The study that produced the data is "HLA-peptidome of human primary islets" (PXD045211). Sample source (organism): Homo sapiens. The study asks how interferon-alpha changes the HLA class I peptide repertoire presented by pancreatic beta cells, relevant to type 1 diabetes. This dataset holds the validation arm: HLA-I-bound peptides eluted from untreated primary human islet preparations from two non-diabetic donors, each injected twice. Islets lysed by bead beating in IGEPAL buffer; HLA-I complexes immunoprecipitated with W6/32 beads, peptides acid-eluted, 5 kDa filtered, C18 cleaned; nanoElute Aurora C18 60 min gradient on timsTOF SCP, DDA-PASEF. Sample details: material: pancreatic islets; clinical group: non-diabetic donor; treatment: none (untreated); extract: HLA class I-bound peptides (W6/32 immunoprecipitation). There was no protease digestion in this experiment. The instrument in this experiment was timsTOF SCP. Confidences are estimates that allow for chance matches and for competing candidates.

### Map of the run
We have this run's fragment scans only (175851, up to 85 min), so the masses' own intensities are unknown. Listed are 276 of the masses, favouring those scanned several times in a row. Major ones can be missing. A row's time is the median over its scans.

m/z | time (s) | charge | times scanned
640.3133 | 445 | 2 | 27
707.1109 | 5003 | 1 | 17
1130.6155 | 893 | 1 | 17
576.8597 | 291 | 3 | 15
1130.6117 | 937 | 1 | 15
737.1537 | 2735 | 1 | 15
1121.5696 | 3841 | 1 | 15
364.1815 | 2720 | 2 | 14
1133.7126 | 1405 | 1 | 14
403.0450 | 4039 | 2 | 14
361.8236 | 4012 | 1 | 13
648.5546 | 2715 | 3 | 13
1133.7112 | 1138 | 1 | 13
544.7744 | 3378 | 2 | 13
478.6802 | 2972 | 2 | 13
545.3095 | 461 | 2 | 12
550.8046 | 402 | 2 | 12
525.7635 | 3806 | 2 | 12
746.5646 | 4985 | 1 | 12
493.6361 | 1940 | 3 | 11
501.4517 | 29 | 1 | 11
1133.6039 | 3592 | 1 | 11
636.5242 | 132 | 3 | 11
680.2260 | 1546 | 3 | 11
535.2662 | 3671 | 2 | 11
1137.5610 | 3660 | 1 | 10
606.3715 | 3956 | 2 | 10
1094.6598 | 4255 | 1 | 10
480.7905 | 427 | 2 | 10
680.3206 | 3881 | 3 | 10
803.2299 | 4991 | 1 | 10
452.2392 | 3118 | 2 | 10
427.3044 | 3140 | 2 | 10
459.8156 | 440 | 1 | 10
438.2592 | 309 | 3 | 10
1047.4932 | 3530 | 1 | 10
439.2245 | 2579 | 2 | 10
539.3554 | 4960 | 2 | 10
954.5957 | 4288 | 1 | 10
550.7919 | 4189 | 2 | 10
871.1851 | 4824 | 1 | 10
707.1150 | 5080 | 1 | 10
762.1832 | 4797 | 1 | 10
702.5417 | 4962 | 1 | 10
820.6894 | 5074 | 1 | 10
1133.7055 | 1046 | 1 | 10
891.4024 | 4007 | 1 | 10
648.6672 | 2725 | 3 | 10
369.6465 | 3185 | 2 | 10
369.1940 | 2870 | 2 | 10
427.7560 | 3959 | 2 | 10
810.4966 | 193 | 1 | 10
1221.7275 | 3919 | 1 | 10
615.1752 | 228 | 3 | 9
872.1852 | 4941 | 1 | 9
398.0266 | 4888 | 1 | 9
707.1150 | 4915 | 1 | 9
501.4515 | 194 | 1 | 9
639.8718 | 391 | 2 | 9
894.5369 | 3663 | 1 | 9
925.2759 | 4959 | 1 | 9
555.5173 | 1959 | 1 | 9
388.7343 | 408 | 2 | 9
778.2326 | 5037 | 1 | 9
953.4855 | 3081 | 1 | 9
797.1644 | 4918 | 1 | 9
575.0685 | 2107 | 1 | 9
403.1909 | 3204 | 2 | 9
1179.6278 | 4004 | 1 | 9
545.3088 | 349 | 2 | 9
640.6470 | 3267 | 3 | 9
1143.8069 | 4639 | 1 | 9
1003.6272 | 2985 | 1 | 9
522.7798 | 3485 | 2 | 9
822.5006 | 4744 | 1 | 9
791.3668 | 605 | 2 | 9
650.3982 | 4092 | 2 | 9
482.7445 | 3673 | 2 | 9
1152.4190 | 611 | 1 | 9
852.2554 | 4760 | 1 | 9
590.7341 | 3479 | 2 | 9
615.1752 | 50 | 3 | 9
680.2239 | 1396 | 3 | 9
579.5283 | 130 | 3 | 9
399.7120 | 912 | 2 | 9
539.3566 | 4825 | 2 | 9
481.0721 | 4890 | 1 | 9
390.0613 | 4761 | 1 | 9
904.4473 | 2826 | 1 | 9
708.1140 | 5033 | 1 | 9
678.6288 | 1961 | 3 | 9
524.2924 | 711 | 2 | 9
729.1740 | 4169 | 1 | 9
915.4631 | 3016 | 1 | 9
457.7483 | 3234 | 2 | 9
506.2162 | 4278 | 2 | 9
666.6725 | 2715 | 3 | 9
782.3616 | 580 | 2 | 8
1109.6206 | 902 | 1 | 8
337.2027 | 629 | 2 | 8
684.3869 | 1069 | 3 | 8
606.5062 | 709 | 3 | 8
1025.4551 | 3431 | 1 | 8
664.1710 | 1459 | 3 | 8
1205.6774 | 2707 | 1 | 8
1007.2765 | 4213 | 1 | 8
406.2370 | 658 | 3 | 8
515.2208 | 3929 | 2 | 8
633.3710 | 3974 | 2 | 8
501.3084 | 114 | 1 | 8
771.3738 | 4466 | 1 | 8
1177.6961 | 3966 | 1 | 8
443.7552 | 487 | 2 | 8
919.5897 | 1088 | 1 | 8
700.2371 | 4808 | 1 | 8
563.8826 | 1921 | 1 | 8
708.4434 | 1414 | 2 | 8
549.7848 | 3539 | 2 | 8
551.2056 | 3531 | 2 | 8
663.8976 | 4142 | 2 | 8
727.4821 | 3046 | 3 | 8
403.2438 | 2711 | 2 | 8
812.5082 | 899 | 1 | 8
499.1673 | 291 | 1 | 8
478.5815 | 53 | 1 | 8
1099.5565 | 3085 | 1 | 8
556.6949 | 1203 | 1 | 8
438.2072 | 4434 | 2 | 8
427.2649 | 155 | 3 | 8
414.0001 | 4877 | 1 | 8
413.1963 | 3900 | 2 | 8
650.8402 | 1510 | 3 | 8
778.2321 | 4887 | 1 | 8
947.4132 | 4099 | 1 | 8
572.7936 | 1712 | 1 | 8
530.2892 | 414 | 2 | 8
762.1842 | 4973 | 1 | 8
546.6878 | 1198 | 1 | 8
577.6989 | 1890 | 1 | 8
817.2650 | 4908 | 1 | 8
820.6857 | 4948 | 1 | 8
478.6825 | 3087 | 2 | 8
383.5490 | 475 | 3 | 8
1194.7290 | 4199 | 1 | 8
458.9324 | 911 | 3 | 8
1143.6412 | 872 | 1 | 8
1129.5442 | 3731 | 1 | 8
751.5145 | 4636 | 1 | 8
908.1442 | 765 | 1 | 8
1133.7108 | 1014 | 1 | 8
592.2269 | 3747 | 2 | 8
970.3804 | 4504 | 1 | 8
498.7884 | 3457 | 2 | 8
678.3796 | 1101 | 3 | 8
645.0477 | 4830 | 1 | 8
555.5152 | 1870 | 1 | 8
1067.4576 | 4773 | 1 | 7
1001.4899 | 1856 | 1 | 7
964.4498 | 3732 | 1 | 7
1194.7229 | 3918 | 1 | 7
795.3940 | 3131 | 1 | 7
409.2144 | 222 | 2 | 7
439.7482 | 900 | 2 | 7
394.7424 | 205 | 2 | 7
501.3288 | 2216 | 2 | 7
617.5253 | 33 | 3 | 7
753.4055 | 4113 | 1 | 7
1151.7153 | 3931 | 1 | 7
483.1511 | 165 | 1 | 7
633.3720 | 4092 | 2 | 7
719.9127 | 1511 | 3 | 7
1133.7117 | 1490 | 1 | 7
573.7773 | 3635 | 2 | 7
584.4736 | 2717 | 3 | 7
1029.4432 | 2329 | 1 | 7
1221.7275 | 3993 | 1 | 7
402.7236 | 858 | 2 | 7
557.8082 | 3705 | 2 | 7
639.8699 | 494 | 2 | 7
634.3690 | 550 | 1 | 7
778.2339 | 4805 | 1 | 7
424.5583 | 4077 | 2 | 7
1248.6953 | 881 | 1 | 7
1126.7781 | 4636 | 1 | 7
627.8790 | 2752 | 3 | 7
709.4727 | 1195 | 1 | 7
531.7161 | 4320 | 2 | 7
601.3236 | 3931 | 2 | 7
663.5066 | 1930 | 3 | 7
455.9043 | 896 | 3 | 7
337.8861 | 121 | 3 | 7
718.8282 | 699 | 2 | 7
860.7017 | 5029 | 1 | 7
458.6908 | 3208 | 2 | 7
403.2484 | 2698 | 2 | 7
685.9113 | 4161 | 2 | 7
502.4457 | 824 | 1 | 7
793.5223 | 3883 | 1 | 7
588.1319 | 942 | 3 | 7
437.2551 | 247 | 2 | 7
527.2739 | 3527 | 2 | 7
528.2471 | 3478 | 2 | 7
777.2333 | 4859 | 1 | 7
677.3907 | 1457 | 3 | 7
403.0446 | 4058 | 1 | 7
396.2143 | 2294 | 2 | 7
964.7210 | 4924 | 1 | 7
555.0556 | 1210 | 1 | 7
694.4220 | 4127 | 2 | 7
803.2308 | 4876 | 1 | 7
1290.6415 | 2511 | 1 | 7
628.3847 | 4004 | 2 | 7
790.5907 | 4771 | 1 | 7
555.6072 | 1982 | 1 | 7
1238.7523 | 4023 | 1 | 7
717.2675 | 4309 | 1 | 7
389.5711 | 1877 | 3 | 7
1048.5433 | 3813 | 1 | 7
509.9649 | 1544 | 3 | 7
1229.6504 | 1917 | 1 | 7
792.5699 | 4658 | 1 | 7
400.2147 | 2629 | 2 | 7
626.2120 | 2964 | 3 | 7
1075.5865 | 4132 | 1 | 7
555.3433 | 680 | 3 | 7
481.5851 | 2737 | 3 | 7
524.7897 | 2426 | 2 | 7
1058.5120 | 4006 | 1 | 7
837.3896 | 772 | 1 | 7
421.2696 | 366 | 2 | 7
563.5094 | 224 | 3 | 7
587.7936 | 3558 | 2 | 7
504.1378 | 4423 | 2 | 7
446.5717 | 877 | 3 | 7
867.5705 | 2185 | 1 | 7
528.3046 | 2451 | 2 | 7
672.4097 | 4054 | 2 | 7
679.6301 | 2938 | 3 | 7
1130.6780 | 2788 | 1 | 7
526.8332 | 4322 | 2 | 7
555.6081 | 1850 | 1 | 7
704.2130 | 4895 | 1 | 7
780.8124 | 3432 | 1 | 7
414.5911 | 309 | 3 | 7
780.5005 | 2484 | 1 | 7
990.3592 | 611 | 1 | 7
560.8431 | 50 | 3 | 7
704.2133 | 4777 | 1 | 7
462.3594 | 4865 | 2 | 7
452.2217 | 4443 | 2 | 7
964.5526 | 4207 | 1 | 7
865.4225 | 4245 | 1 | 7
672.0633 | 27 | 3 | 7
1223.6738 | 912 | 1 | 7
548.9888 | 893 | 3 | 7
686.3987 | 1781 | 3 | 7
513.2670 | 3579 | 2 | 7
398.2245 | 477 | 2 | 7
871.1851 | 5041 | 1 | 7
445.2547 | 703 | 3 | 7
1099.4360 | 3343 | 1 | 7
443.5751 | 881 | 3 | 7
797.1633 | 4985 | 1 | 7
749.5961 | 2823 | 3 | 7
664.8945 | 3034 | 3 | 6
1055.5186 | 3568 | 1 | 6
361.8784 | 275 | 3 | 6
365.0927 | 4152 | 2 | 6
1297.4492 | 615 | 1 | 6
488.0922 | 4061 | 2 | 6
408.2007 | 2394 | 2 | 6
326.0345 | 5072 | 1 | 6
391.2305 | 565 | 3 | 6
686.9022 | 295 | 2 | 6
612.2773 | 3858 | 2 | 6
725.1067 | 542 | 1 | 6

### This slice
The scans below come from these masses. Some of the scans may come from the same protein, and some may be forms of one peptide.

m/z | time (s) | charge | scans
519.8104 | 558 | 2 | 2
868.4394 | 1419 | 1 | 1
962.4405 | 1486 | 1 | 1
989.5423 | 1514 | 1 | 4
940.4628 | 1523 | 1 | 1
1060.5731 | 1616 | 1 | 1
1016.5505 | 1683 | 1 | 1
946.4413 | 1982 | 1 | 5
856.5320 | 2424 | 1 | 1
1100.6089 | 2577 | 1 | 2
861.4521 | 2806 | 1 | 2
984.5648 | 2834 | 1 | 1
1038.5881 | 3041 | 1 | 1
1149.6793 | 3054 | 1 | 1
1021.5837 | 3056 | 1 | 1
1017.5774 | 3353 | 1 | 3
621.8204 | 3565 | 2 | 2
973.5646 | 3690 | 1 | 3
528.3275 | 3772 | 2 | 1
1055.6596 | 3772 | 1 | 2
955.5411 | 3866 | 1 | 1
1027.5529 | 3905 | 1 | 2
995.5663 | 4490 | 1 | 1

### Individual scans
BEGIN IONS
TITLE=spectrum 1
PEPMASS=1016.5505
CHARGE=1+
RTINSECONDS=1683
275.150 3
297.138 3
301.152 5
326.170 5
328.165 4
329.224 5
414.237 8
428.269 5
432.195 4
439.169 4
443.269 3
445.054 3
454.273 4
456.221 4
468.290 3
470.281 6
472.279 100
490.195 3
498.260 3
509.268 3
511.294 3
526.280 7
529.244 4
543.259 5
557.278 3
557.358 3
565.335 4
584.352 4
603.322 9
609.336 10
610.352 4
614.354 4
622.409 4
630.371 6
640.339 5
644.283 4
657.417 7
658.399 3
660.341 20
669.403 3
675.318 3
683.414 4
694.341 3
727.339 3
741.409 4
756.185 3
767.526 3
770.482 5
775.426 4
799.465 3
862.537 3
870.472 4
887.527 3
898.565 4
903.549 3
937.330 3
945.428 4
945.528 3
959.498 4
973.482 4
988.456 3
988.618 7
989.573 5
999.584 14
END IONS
Interpreted peaks: 472.28 -> y4 | 603.32 -> y5 +M | 660.34 -> y6 +G | 945.53 -> y9 +TAI | 414.24 -> b5 | 741.41 -> b8 +MPV | 454.27 -> y4-H2O | 326.17 -> internal PVE
Proposed sequence: ATAIGMPVEK, 99%
Source protein: Major facilitator superfamily domain-containing protein 10 (MFSD10, Q14728)

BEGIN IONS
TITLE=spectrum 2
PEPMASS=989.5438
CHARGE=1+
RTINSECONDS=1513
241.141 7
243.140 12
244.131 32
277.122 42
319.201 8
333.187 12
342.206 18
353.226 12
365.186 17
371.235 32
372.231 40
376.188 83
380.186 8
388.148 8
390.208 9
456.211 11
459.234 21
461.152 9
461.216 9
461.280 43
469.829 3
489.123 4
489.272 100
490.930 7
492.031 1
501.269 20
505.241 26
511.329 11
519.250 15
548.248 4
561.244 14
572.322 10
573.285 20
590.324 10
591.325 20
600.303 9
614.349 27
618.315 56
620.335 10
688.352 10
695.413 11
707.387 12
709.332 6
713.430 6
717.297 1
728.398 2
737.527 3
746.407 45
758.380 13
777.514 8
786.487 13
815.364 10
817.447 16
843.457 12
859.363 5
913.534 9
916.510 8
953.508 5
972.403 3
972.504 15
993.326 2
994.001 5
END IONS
Interpreted peaks: 244.13 -> y2 +PQ | 372.23 -> y3 +K | 501.27 -> y4 +E | 614.35 -> y5 +I | 713.43 -> y6 +V | 277.12 -> b2 +FE | 376.19 -> b3 +V | 489.27 -> b4 +I | 618.32 -> b5 +E | 746.41 -> b6 +K | 843.46 -> b7 +P | 695.41 -> y6-H2O | 600.30 -> b5-H2O | 728.40 -> b6-H2O | 461.28 -> a4 | 590.32 -> a5 | 972.50 -> precursor-NH3 | 342.21 -> internal EVI | 371.24 -> internal IEK
Proposed sequence: FEVIEKPQ, 99%
Source protein: ATP synthase peripheral stalk subunit F6, mitochondrial (ATP5PF, P18859)

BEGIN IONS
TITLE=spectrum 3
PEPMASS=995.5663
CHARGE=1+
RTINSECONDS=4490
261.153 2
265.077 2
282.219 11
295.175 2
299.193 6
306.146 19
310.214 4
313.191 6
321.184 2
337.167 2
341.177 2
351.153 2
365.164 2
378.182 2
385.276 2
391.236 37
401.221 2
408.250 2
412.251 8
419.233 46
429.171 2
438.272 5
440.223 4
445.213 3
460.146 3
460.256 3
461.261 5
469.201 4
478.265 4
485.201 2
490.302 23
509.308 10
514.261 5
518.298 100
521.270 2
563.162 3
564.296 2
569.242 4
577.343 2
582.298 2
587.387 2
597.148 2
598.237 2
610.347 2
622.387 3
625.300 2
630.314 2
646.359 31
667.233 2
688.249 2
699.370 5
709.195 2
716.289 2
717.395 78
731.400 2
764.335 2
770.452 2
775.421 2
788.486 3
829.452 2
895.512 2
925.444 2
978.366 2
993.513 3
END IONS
Interpreted peaks: 478.27 -> y4 | 577.34 -> y5 +V | 306.15 -> b3 +(pyro)-QPP | 419.23 -> b4 +L | 518.30 -> b5 +V | 646.36 -> b6 +Q | 717.40 -> b7 +A | 460.26 -> y4-H2O | 770.45 -> y7-NH3 | 401.22 -> b4-H2O | 391.24 -> a4 | 490.30 -> a5 | 310.21 -> internal PLV | 313.19 -> internal QAI | 412.25 -> internal LVQA | 438.27 -> internal PLVQ | 509.31 -> internal PLVQA | 622.39 -> internal PLVQAI
Proposed sequence: (pyro)-QPPLVQAIF, 90%
Source protein: Serine/threonine-protein phosphatase 6 regulatory ankyrin repeat subunit C (ANKRD52, Q8NB46) (or a close relative)

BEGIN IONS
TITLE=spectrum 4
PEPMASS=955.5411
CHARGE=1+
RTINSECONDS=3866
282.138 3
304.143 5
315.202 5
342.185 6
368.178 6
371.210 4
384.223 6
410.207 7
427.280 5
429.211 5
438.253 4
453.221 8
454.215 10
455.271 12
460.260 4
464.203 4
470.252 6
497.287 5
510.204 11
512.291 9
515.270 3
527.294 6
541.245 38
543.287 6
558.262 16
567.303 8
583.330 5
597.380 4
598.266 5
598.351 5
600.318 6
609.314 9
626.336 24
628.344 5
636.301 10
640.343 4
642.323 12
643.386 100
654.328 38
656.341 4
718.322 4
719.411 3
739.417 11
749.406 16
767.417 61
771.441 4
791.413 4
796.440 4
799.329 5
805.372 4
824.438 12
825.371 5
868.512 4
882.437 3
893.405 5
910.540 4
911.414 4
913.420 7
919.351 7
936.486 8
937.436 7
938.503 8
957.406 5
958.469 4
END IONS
Interpreted peaks: 643.39 -> y6 | 771.44 -> y7 +Q | 868.51 -> y8 +P | 410.21 -> b4 | 541.25 -> b5 +M | 654.33 -> b6 +L | 767.42 -> b7 +L | 824.44 -> b8 +G | 749.41 -> b7-H2O | 626.34 -> a6 | 739.42 -> a7 | 796.44 -> a8 | 938.50 -> precursor-NH3 | 342.19 -> internal PML | 454.22 -> internal PQPM | 455.27 -> internal PMLL | 470.25 -> internal QPML | 512.29 -> internal PMLLG | 567.30 -> internal PQPML
Proposed sequence: SPQPMLLGL, 99%
Source protein: P3 protein (SLC10A3, P09131)

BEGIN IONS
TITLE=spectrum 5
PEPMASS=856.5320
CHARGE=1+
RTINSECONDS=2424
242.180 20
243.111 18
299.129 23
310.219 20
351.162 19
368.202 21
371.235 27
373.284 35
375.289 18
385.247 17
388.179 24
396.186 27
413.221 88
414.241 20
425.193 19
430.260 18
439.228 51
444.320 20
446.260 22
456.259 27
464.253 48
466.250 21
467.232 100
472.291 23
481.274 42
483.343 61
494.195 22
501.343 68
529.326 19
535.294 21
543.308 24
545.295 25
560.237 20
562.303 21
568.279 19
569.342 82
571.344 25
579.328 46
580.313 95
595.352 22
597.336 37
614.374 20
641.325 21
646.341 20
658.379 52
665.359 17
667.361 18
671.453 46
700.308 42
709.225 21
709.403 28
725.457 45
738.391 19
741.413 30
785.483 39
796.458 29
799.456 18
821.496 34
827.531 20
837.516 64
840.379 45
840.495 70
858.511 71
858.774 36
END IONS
Interpreted peaks: 373.28 -> y3 +LKL | 444.32 -> y4 +A | 501.34 -> y5 +G | 671.45 -> y7 +GI | 785.48 -> y8 +N | 243.11 -> b3 +ANG | 413.22 -> b5 +IG | 597.34 -> b7 +AL | 396.19 -> b5-NH3 | 466.25 -> b6-H2O | 467.23 -> b6-NH3 | 579.33 -> b7-H2O | 580.31 -> b7-NH3 | 569.34 -> a7
Proposed sequence: ANGIGALKL, 95%
Source protein: Phosphoacetylglucosamine mutase (PGM3, O95394)

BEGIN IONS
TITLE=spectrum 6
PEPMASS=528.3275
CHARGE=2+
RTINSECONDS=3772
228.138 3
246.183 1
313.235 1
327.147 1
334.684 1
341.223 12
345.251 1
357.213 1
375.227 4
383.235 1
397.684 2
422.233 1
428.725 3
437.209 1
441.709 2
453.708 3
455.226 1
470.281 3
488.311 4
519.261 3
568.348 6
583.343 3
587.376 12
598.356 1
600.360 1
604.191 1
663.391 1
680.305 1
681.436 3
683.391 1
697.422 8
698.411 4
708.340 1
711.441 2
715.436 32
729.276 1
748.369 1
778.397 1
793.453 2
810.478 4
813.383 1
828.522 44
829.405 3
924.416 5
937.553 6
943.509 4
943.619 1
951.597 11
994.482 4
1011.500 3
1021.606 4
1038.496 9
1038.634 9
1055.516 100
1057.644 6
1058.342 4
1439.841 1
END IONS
Interpreted peaks: 246.18 -> y2 +KV | 375.23 -> y3 +E | 488.31 -> y4 +L | 587.38 -> y5 +V | 715.44 -> y6 +Q | 828.52 -> y7 +L | 228.14 -> b2 +NL | 341.22 -> b3 +L | 568.35 -> b5 +QV | 681.44 -> b6 +L | 810.48 -> b7 +E | 357.21 -> y3-H2O | 697.42 -> y6-H2O | 698.41 -> y6-NH3 | 793.45 -> b7-NH3
Proposed sequence: NLLQVLEKV, 99%
Source protein: Keratin, type II cytoskeletal 80 (KRT80, Q6KB66) (or a close relative), a common contaminant

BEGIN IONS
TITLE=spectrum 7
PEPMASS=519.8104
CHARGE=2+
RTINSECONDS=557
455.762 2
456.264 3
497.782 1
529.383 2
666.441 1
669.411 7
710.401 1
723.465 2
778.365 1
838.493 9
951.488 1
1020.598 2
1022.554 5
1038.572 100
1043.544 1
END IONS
Interpreted peaks: 529.38 -> y4 | 666.44 -> y5 +H | 723.47 -> y6 +G | 838.49 -> y7 +D
Proposed sequence: TVDGHLIRK, 90%
Source protein: BLOC-3 complex member HPS1 (HPS1, Q92902)

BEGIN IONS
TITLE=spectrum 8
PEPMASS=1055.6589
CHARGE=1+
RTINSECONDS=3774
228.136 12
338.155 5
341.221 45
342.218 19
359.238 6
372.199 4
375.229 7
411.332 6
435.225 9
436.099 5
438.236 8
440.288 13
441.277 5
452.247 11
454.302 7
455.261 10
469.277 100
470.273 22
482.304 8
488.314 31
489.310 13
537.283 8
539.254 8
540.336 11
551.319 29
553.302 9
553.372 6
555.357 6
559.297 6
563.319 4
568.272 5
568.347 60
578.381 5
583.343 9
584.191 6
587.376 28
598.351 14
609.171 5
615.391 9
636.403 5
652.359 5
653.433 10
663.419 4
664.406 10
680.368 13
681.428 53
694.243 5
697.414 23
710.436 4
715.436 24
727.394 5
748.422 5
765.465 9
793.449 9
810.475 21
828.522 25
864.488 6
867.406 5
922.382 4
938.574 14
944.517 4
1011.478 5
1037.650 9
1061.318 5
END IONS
The same neutral mass as scan 6, at another charge and at about the same time. Recurring here: that scan's b5, b6, b7, y3, y4, y5, y6 and y7.
Interpreted peaks: 375.23 -> y3 +EKV | 488.31 -> y4 +L | 587.38 -> y5 +V | 715.44 -> y6 +Q | 828.52 -> y7 +L | 228.14 -> b2 +NL | 341.22 -> b3 +L | 469.28 -> b4 +Q | 568.35 -> b5 +V | 681.43 -> b6 +L | 810.48 -> b7 +E | 938.57 -> b8 +K | 697.41 -> y6-H2O | 452.25 -> b4-NH3 | 551.32 -> b5-NH3 | 663.42 -> b6-H2O | 664.41 -> b6-NH3 | 793.45 -> b7-NH3 | 441.28 -> a4 | 653.43 -> a6 | 1037.65 -> precursor-H2O | 454.30 -> internal LLQV | 342.22 -> b3+i | 470.27 -> b4+i | 489.31 -> y4+i
Proposed sequence: NLLQVLEKV, 99%
Source protein: Keratin, type II cytoskeletal 80 (KRT80, Q6KB66) (or a close relative), a common contaminant

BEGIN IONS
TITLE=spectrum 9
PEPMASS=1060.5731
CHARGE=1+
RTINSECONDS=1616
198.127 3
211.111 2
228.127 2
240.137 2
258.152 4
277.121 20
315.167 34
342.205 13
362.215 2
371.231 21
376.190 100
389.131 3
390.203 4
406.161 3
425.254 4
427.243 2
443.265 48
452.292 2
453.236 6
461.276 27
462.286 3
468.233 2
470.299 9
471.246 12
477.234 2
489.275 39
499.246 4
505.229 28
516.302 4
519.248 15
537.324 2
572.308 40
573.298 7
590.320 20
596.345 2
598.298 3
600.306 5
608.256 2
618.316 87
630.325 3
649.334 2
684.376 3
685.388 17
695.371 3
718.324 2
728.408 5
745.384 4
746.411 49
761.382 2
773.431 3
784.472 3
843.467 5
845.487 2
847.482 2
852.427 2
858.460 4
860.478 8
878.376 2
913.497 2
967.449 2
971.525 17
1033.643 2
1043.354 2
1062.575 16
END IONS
Against scan 2, this peptide measures about 71.03 Da heavier. The peaks in common include scan 2's b2, b3, b4, b5, b6 and b7. Moved by the same mass: scan 2's y2 to 315.17 (y3 here), y3 to 443.27 (y4 here), y4 to 572.31 (y5 here), y5 to 685.39 (y6 here), y6 to 784.47 (y7 here).
Interpreted peaks: 315.17 -> y3 +PQA | 443.27 -> y4 +K | 572.31 -> y5 +E | 685.39 -> y6 +I | 784.47 -> y7 +V | 913.50 -> y8 +E | 277.12 -> b2 +FE | 376.19 -> b3 +V | 489.28 -> b4 +I | 618.32 -> b5 +E | 746.41 -> b6 +K | 843.47 -> b7 +P | 971.53 -> b8 +Q | 425.25 -> y4-H2O | 600.31 -> b5-H2O | 728.41 -> b6-H2O | 461.28 -> a4 | 590.32 -> a5 | 342.21 -> internal EVI | 371.23 -> internal IEK | 470.30 -> internal VIEK | 471.25 -> internal EVIE | 462.29 -> a4+i
Proposed sequence: FEVIEKPQA, 99%
Source protein: ATP synthase peripheral stalk subunit F6, mitochondrial (ATP5PF, P18859)

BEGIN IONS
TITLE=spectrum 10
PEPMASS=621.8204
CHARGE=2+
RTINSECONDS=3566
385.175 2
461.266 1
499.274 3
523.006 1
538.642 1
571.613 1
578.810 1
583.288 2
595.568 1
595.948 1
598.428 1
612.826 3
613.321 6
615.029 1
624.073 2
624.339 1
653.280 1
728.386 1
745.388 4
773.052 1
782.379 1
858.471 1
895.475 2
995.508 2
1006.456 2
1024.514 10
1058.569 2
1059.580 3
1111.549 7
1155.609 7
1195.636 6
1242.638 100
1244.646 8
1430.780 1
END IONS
Interpreted peaks: 461.27 -> y4 | 745.39 -> y6 +FH | 858.47 -> y7 +L | 1058.57 -> y9 +AE | 1155.61 -> y10 +P | 385.18 -> b4 | 782.38 -> b7 +LFH | 895.48 -> b8 +L | 1024.51 -> b9 +E | 1111.55 -> b10 +S | 612.83 -> precursor-H2O²⁺ | 613.32 -> precursor-NH3²⁺ | 1242.64 -> precursor
Proposed sequence: SPAELFHLESL, 99%
Source protein: Endosome/lysosome-associated apoptosis and autophagy regulator 1 (ELAPOR1, Q6UXG2)

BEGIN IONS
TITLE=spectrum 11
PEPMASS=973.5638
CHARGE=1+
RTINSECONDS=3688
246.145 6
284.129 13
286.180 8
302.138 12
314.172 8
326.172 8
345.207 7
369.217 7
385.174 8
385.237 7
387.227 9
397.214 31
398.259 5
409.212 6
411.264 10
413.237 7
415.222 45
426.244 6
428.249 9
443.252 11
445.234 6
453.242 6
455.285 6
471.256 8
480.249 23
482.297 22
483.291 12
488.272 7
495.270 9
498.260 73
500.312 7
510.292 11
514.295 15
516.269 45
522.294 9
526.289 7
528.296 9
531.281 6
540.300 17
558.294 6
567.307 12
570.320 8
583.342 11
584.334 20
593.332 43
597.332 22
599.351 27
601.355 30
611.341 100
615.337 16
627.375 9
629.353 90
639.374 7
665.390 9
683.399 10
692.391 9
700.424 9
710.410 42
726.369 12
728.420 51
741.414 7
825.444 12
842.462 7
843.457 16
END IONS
Interpreted peaks: 246.15 -> y2 +NL | 286.18 -> b3 +TLA | 415.22 -> b4 +E | 516.27 -> b5 +T | 629.35 -> b6 +L | 728.42 -> b7 +V | 842.46 -> b8 +N | 741.41 -> y7-H2O | 397.21 -> b4-H2O | 498.26 -> b5-H2O | 611.34 -> b6-H2O | 710.41 -> b7-H2O | 825.44 -> b8-NH3 | 387.23 -> a4 | 488.27 -> a5 | 601.36 -> a6 | 700.42 -> a7 | 284.13 -> internal AET-H2O | 302.14 -> internal AET | 314.17 -> internal LAE | 428.25 -> internal TLVN | 443.25 -> internal ETLV
Proposed sequence: TLAETLVNL, 99%
Source protein: Serine/threonine-protein phosphatase 6 regulatory ankyrin repeat subunit C (ANKRD52, Q8NB46)

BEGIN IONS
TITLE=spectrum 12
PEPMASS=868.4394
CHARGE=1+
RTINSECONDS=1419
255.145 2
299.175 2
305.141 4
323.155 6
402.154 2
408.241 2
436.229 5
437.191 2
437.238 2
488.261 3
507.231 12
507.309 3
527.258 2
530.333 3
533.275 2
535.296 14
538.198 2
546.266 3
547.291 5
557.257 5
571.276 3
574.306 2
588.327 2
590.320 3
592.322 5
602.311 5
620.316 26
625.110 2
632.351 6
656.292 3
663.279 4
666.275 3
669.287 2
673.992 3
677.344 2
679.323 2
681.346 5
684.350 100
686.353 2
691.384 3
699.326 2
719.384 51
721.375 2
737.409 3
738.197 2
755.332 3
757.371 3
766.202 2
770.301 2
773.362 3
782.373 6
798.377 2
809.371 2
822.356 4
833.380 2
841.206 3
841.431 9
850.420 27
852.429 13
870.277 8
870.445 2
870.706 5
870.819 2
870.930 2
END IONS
Interpreted peaks: 547.29 -> y6 | 684.35 -> y7 +H | 507.23 -> b6 | 620.32 -> b7 +L | 719.38 -> b8 +V | 602.31 -> b7-H2O | 592.32 -> a7 | 691.38 -> a8 | 850.42 -> precursor-H2O | 299.18 -> internal GGAL | 533.28 -> internal PHGGAL
Proposed sequence: SPHGGALVM, 99%
Source protein: Integrator complex subunit 1 (INTS1, Q8N201)

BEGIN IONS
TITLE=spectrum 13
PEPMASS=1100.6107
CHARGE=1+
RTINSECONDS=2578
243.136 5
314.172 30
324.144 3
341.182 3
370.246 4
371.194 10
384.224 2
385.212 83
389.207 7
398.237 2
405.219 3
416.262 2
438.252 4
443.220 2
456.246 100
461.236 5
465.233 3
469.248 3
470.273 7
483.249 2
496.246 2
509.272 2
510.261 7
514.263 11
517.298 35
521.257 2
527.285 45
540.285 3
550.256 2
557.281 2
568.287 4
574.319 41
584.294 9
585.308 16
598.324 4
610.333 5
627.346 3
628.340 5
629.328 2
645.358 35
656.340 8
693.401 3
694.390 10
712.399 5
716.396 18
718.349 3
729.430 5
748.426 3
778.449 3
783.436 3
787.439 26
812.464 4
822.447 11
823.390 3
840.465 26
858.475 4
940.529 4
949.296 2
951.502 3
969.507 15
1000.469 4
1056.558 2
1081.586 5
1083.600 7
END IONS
Interpreted peaks: 389.21 -> y3 +QEL | 645.36 -> y5 +KQ | 716.40 -> y6 +A | 787.44 -> y7 +A | 858.48 -> y8 +A | 243.14 -> b2 +LE | 314.17 -> b3 +A | 385.21 -> b4 +A | 456.25 -> b5 +A | 712.40 -> b7 +KQ | 840.47 -> b8 +Q | 969.51 -> b9 +E | 371.19 -> y3-H2O | 627.35 -> y5-H2O | 628.34 -> y5-NH3 | 694.39 -> b7-H2O | 822.45 -> b8-H2O | 951.50 -> b9-H2O | 812.46 -> a8 | 514.26 -> internal KQQE
Proposed sequence: LEAAAKQQEL, 99%
Source protein: Cyclic nucleotide-gated channel beta-1 (CNGB1, Q14028)

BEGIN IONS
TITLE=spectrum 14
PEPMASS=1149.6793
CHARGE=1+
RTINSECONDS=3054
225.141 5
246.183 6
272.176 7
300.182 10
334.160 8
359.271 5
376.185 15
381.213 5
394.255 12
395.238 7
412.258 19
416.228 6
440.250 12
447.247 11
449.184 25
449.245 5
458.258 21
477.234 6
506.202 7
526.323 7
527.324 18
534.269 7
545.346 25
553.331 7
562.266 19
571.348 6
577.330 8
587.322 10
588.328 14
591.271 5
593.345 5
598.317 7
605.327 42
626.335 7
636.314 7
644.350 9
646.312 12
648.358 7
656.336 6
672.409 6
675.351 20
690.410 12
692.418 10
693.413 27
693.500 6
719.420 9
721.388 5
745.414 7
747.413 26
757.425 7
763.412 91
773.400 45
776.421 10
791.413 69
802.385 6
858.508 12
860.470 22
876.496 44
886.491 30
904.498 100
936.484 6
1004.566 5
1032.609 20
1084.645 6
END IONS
Interpreted peaks: 246.18 -> y2 +KV | 359.27 -> y3 +L | 545.35 -> y4 +W | 692.42 -> y5 +F | 458.26 -> b4 | 605.33 -> b5 +F | 791.41 -> b6 +W | 904.50 -> b7 +L | 1032.61 -> b8 +K | 1004.57 -> y8-NH3 | 440.25 -> b4-H2O | 587.32 -> b5-H2O | 773.40 -> b6-H2O | 886.49 -> b7-H2O | 577.33 -> a5 | 763.41 -> a6 | 876.50 -> a7 | 376.19 -> internal IDF | 447.25 -> internal FWL | 449.18 -> internal DFW | 477.23 -> internal TIDF | 562.27 -> internal IDFW
Proposed sequence: KTIDFWLKV, 99%
Source protein: Endosome/lysosome-associated apoptosis and autophagy regulator 1 (ELAPOR1, Q6UXG2)

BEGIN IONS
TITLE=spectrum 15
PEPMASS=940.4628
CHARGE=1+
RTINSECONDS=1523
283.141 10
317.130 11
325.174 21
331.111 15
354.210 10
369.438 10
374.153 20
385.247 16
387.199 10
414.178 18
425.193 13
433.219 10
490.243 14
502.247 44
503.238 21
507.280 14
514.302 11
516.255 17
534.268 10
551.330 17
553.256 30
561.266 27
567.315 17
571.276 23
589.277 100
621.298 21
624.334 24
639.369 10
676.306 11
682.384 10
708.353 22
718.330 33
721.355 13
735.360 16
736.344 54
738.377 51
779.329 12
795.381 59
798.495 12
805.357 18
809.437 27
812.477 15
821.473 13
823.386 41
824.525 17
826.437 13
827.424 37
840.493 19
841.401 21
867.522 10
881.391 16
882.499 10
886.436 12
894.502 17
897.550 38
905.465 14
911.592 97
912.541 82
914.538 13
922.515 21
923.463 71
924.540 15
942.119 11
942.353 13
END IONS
Interpreted peaks: 567.32 -> y5 | 624.33 -> y6 +G | 738.38 -> y7 +N | 317.13 -> b3 +AMN | 374.15 -> b4 +G | 502.25 -> b5 +K | 589.28 -> b6 +S | 736.34 -> b7 +F | 823.39 -> b8 +S | 721.36 -> y7-NH3 | 571.28 -> b6-H2O | 718.33 -> b7-H2O | 805.36 -> b8-H2O | 708.35 -> a7 | 795.38 -> a8 | 387.20 -> internal NGKS
Proposed sequence: AMNGKSFSV, 99%
Source protein: Polyamine-transporting ATPase 13A3 (ATP13A3, Q9H7F0)

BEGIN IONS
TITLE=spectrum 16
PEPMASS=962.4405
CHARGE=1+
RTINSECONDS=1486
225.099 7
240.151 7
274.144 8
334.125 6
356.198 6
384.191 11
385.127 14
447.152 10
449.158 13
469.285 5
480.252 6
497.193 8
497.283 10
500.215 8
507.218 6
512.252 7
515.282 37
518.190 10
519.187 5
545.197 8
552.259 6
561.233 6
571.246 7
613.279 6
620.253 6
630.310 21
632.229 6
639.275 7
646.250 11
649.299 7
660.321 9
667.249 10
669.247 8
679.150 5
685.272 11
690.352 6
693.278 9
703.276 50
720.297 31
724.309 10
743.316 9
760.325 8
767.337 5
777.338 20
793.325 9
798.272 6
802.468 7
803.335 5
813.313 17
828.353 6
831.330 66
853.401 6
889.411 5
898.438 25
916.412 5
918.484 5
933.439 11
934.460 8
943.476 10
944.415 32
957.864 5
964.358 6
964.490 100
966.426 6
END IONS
Interpreted peaks: 515.28 -> y5 | 630.31 -> y6 +D | 777.34 -> y7 +M(ox) | 545.20 -> b5 | 632.23 -> b6 +S | 703.28 -> b7 +A | 831.33 -> b8 +Q | 497.28 -> y5-H2O | 613.28 -> y6-NH3 | 760.33 -> y7-NH3 | 639.28 -> b7-CH4SO | 685.27 -> b7-H2O | 767.34 -> b8-CH4SO | 813.31 -> b8-H2O | 803.34 -> a8 | 898.44 -> precursor-CH4SO | 944.42 -> precursor-H2O | 384.19 -> internal PSAQ | 447.15 -> internal M(ox)DPS
Proposed sequence: GQM(ox)DPSAQI, 99%
Source protein: Integrator complex subunit 1 (INTS1, Q8N201)

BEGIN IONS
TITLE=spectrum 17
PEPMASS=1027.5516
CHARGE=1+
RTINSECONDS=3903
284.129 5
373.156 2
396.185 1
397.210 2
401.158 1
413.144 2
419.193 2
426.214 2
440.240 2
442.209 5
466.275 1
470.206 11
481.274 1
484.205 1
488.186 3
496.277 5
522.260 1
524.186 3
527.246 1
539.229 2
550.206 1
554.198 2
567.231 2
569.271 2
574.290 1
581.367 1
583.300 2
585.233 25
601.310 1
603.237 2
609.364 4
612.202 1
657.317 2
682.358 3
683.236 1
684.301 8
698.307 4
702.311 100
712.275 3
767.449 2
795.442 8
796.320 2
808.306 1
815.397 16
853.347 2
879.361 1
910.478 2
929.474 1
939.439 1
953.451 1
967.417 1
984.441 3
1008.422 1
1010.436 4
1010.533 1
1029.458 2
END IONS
Interpreted peaks: 419.19 -> y3 +WDV | 702.31 -> y6 +PGE | 815.40 -> y7 +L | 609.36 -> b6 | 795.44 -> b7 +W | 910.48 -> b8 +D | 684.30 -> y6-H2O | 581.37 -> a6 | 767.45 -> a7 | 1010.53 -> precursor-NH3 | 284.13 -> internal PGE | 373.16 -> internal GEW | 397.21 -> internal LPGE | 470.21 -> internal PGEW | 488.19 -> internal GEWD | 585.23 -> internal PGEWD
Proposed sequence: VLLPGEWDV, 99%
Source protein: SWI/SNF-related matrix-associated actin-dependent regulator of chromatin subfamily A member 5 (SMARCA5, O60264)

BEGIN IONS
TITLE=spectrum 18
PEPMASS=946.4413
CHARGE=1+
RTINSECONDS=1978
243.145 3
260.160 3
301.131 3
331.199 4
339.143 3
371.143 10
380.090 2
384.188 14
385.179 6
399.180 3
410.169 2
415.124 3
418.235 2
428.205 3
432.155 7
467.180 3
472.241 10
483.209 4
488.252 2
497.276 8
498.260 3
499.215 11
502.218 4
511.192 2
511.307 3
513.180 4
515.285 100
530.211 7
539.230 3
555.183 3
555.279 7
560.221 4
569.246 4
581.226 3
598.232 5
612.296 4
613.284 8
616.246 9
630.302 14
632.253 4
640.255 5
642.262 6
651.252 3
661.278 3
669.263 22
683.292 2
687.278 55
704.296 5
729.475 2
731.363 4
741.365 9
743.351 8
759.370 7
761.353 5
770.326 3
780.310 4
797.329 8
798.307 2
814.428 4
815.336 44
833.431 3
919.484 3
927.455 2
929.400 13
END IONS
Against scan 16, this peptide measures about 16.00 Da lighter. The peaks in common include that scan's y5 and y6. Shifted by that mass: that scan's b7 to 687.28, b8 to 815.34, y7 to 761.35.
Interpreted peaks: 260.16 -> y2 +QI | 331.20 -> y3 +A | 418.24 -> y4 +S | 515.29 -> y5 +P | 630.30 -> y6 +D | 761.35 -> y7 +M | 432.16 -> b4 | 616.25 -> b6 +PS | 687.28 -> b7 +A | 815.34 -> b8 +Q | 497.28 -> y5-H2O | 498.26 -> y5-NH3 | 612.30 -> y6-H2O | 613.28 -> y6-NH3 | 743.35 -> y7-H2O | 415.12 -> b4-NH3 | 511.19 -> b5-H2O | 598.23 -> b6-H2O | 669.26 -> b7-H2O | 797.33 -> b8-H2O | 798.31 -> b8-NH3 | 929.40 -> precursor-NH3 | 384.19 -> internal PSAQ
Proposed sequence: GQMDPSAQI, 99%
Source protein: Integrator complex subunit 1 (INTS1, Q8N201)

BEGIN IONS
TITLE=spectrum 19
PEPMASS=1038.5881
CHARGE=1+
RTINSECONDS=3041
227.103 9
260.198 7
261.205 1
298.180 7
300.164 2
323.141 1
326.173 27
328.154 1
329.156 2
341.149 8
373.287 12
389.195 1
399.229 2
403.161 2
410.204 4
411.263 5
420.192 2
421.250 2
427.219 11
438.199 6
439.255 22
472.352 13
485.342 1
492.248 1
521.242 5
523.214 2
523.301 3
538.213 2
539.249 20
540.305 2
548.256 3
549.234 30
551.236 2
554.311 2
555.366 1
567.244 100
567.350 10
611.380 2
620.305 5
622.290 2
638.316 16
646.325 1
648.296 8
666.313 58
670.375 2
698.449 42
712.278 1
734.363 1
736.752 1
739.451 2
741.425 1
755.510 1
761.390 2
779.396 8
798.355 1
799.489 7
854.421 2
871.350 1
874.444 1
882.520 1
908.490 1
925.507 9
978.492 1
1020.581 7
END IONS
Interpreted peaks: 260.20 -> y2 +KI | 373.29 -> y3 +I | 472.35 -> y4 +V | 698.45 -> y6 +PE | 799.49 -> y7 +T | 341.15 -> b3 +(pyro)-QQT | 438.20 -> b4 +P | 567.24 -> b5 +E | 666.31 -> b6 +V | 779.40 -> b7 +I | 420.19 -> b4-H2O | 549.23 -> b5-H2O | 648.30 -> b6-H2O | 761.39 -> b7-H2O | 410.20 -> a4 | 539.25 -> a5 | 638.32 -> a6 | 1020.58 -> precursor-H2O | 227.10 -> internal PE | 326.17 -> internal PEV | 328.15 -> internal TPE | 427.22 -> internal TPEV | 439.26 -> internal PEVI | 567.35 -> internal PEVIK | 261.21 -> y2+i
Proposed sequence: (pyro)-QQTPEVIKI, 99%
Source protein: Serine/threonine-protein phosphatase 2A regulatory subunit B'' subunit alpha (PPP2R3A, Q06190)

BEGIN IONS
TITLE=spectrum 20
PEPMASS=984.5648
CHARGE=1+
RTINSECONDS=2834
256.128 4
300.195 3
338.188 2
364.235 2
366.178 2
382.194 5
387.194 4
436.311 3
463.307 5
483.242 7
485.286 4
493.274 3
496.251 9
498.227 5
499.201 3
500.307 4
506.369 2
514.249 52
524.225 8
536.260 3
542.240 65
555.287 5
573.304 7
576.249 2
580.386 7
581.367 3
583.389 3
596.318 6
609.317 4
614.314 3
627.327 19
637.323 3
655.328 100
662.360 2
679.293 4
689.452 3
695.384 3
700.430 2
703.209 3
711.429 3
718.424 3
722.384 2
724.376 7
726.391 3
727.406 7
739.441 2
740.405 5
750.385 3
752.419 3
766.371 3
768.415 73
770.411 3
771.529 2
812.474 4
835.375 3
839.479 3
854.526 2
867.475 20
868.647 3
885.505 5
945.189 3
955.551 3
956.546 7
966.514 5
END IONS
Interpreted peaks: 580.39 -> y5 | 711.43 -> y6 +M | 812.47 -> y7 +T | 542.24 -> b5 | 655.33 -> b6 +I | 768.42 -> b7 +L | 867.48 -> b8 +V | 524.23 -> b5-H2O | 637.32 -> b6-H2O | 514.25 -> a5 | 627.33 -> a6 | 839.48 -> a8 | 364.24 -> internal HIL | 382.19 -> internal MHI | 463.31 -> internal HILV | 483.24 -> internal TMHI
Proposed sequence: TATMHILVV, 98%
Source protein: Integrator complex subunit 1 (INTS1, Q8N201)

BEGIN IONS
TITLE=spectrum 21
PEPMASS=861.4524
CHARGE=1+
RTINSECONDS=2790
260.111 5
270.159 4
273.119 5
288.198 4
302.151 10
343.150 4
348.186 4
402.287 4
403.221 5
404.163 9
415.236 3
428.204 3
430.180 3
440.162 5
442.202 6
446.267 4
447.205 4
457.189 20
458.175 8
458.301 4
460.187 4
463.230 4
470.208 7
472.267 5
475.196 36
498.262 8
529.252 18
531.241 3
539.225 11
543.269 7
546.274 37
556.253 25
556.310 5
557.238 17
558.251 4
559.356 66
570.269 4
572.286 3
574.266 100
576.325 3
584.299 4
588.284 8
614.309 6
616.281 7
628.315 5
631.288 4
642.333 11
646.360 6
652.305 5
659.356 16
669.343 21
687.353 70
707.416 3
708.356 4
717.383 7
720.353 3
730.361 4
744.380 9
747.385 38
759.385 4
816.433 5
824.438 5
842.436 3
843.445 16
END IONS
Interpreted peaks: 288.20 -> y3 +IGV | 458.30 -> y5 +AV | 646.36 -> y7 +GM | 273.12 -> b3 +SQG | 404.16 -> b4 +M | 475.20 -> b5 +A | 574.27 -> b6 +V | 687.35 -> b7 +I | 744.38 -> b8 +G | 457.19 -> b5-H2O | 458.18 -> b5-NH3 | 556.25 -> b6-H2O | 557.24 -> b6-NH3 | 669.34 -> b7-H2O | 447.21 -> a5 | 546.27 -> a6 | 659.36 -> a7 | 843.45 -> precursor-H2O | 260.11 -> internal GMA | 302.15 -> internal MAV | 415.24 -> internal MAVI | 558.25 -> b6-NH3+i
Proposed sequence: SQGMAVIGV, 99%
Source protein: Major facilitator superfamily domain-containing protein 10 (MFSD10, Q14728)

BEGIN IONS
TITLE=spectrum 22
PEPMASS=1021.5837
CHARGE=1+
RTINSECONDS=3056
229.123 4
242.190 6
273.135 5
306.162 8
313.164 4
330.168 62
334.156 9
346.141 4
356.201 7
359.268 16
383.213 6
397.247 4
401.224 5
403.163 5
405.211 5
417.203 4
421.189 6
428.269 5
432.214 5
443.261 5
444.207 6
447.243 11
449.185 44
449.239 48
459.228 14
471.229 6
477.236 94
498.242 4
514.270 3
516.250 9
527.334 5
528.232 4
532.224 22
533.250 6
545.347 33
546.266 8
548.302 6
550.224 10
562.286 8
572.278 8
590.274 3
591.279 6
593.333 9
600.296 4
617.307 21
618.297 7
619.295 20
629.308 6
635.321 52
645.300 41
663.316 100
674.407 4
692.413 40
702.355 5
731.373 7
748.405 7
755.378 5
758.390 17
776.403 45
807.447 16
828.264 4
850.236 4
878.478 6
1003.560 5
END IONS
Compared with scan 14, the neutral mass is about 128.10 Da lighter. Shared peaks include that scan's y3, y4 and y5. Shifted by that mass: scan 14's b4 to 330.17 (b3 here), b5 to 477.24 (b4 here), b6 to 663.32 (b5 here), b7 to 776.40 (b6 here).
Interpreted peaks: 359.27 -> y3 +LKV | 545.35 -> y4 +W | 692.41 -> y5 +F | 807.45 -> y6 +D | 330.17 -> b3 +TID | 477.24 -> b4 +F | 663.32 -> b5 +W | 776.40 -> b6 +L | 527.33 -> y4-H2O | 459.23 -> b4-H2O | 645.30 -> b5-H2O | 758.39 -> b6-H2O | 449.24 -> a4 | 635.32 -> a5 | 748.41 -> a6 | 1003.56 -> precursor-H2O | 229.12 -> internal ID | 242.19 -> internal LK | 306.16 -> internal FW-CO | 334.16 -> internal FW | 428.27 -> internal WLK | 447.24 -> internal FWL | 449.19 -> internal DFW
Proposed sequence: TIDFWLKV, 99%
Source protein: Endosome/lysosome-associated apoptosis and autophagy regulator 1 (ELAPOR1, Q6UXG2)

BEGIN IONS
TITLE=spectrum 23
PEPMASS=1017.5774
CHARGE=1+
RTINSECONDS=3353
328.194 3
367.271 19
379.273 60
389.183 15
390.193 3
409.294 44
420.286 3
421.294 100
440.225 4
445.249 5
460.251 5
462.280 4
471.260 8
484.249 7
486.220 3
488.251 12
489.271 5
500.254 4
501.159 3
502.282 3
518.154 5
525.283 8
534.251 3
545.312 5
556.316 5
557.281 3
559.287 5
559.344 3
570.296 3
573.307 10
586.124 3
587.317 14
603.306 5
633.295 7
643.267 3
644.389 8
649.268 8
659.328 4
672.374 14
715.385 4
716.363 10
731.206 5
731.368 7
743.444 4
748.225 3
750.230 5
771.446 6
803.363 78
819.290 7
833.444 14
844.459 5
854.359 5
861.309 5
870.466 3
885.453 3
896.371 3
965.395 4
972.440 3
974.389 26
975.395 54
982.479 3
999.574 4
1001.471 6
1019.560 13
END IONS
Interpreted peaks: 573.31 -> y5 | 445.25 -> b4 | 559.29 -> b5 +N | 672.37 -> b6 +L | 771.45 -> b7 +V | 743.44 -> a7 | 999.57 -> precursor-H2O
Proposed sequence: IMVTNLVEV, 60%; else ALPYQVVEV, 30%
More than one peptide fits the precursor and some of the fragments.

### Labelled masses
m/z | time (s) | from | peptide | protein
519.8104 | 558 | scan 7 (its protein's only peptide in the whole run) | TVDGHLIRK | HPS1 (rests on one peptide)
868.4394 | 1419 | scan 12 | SPHGGALVM | INTS1
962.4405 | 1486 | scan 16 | GQM(ox)DPSAQI | INTS1
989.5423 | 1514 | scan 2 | FEVIEKPQ | ATP5PF
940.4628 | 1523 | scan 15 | AMNGKSFSV | ATP13A3
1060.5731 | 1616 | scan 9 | FEVIEKPQA | ATP5PF
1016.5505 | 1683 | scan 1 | ATAIGMPVEK | MFSD10
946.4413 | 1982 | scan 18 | GQMDPSAQI | INTS1
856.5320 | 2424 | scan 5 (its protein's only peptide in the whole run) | ANGIGALKL | PGM3 (rests on one peptide)
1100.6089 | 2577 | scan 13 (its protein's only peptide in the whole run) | LEAAAKQQEL | CNGB1 (rests on one peptide)
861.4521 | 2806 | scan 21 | SQGMAVIGV | MFSD10
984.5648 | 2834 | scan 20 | TATMHILVV | INTS1
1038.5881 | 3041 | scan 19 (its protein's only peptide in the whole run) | (pyro)-QQTPEVIKI | PPP2R3A (rests on one peptide)
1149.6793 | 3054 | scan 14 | KTIDFWLKV | ELAPOR1
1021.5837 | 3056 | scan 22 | TIDFWLKV | ELAPOR1
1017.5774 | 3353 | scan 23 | IMVTNLVEV (uncertain) | -
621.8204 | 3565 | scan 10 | SPAELFHLESL | ELAPOR1
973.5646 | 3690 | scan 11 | TLAETLVNL | ANKRD52
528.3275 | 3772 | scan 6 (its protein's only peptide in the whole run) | NLLQVLEKV | KRT80 (or a close relative), a contaminant (rests on one peptide)
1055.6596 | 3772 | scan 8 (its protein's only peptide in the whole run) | NLLQVLEKV | KRT80 (or a close relative), a contaminant (rests on one peptide)
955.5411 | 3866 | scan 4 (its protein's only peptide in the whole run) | SPQPMLLGL | SLC10A3 (rests on one peptide)
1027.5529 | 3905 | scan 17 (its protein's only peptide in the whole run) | VLLPGEWDV | SMARCA5 (rests on one peptide)
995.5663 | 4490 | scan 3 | (pyro)-QPPLVQAIF | ANKRD52 (or a close relative)

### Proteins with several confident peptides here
- Scans 1 and 21: 2 peptides of Major facilitator superfamily domain-containing protein 10 (MFSD10, Q14728). These scans cover residues 72-81 and 174-182 of its 455 residues.
- Scans 2 and 9: 2 peptides of ATP synthase peripheral stalk subunit F6, mitochondrial (ATP5PF, P18859). These scans cover residues 100-108 of its 108 residues.
- Scans 3 and 11: 2 peptides of Serine/threonine-protein phosphatase 6 regulatory ankyrin repeat subunit C (ANKRD52, Q8NB46). These scans cover residues 9-17 and 603-611 of its 1076 residues. 1 of the peptides could also come from a close relative.
- Scans 10, 14 and 22: 3 peptides of Endosome/lysosome-associated apoptosis and autophagy regulator 1 (ELAPOR1, Q6UXG2). These scans cover residues 780-790 and 903-911 of its 1013 residues.
- Scans 12, 16, 18 and 20: 3 peptides of Integrator complex subunit 1 (INTS1, Q8N201). These scans cover residues 1159-1167, 1415-1423 and 2169-2177 of its 2190 residues.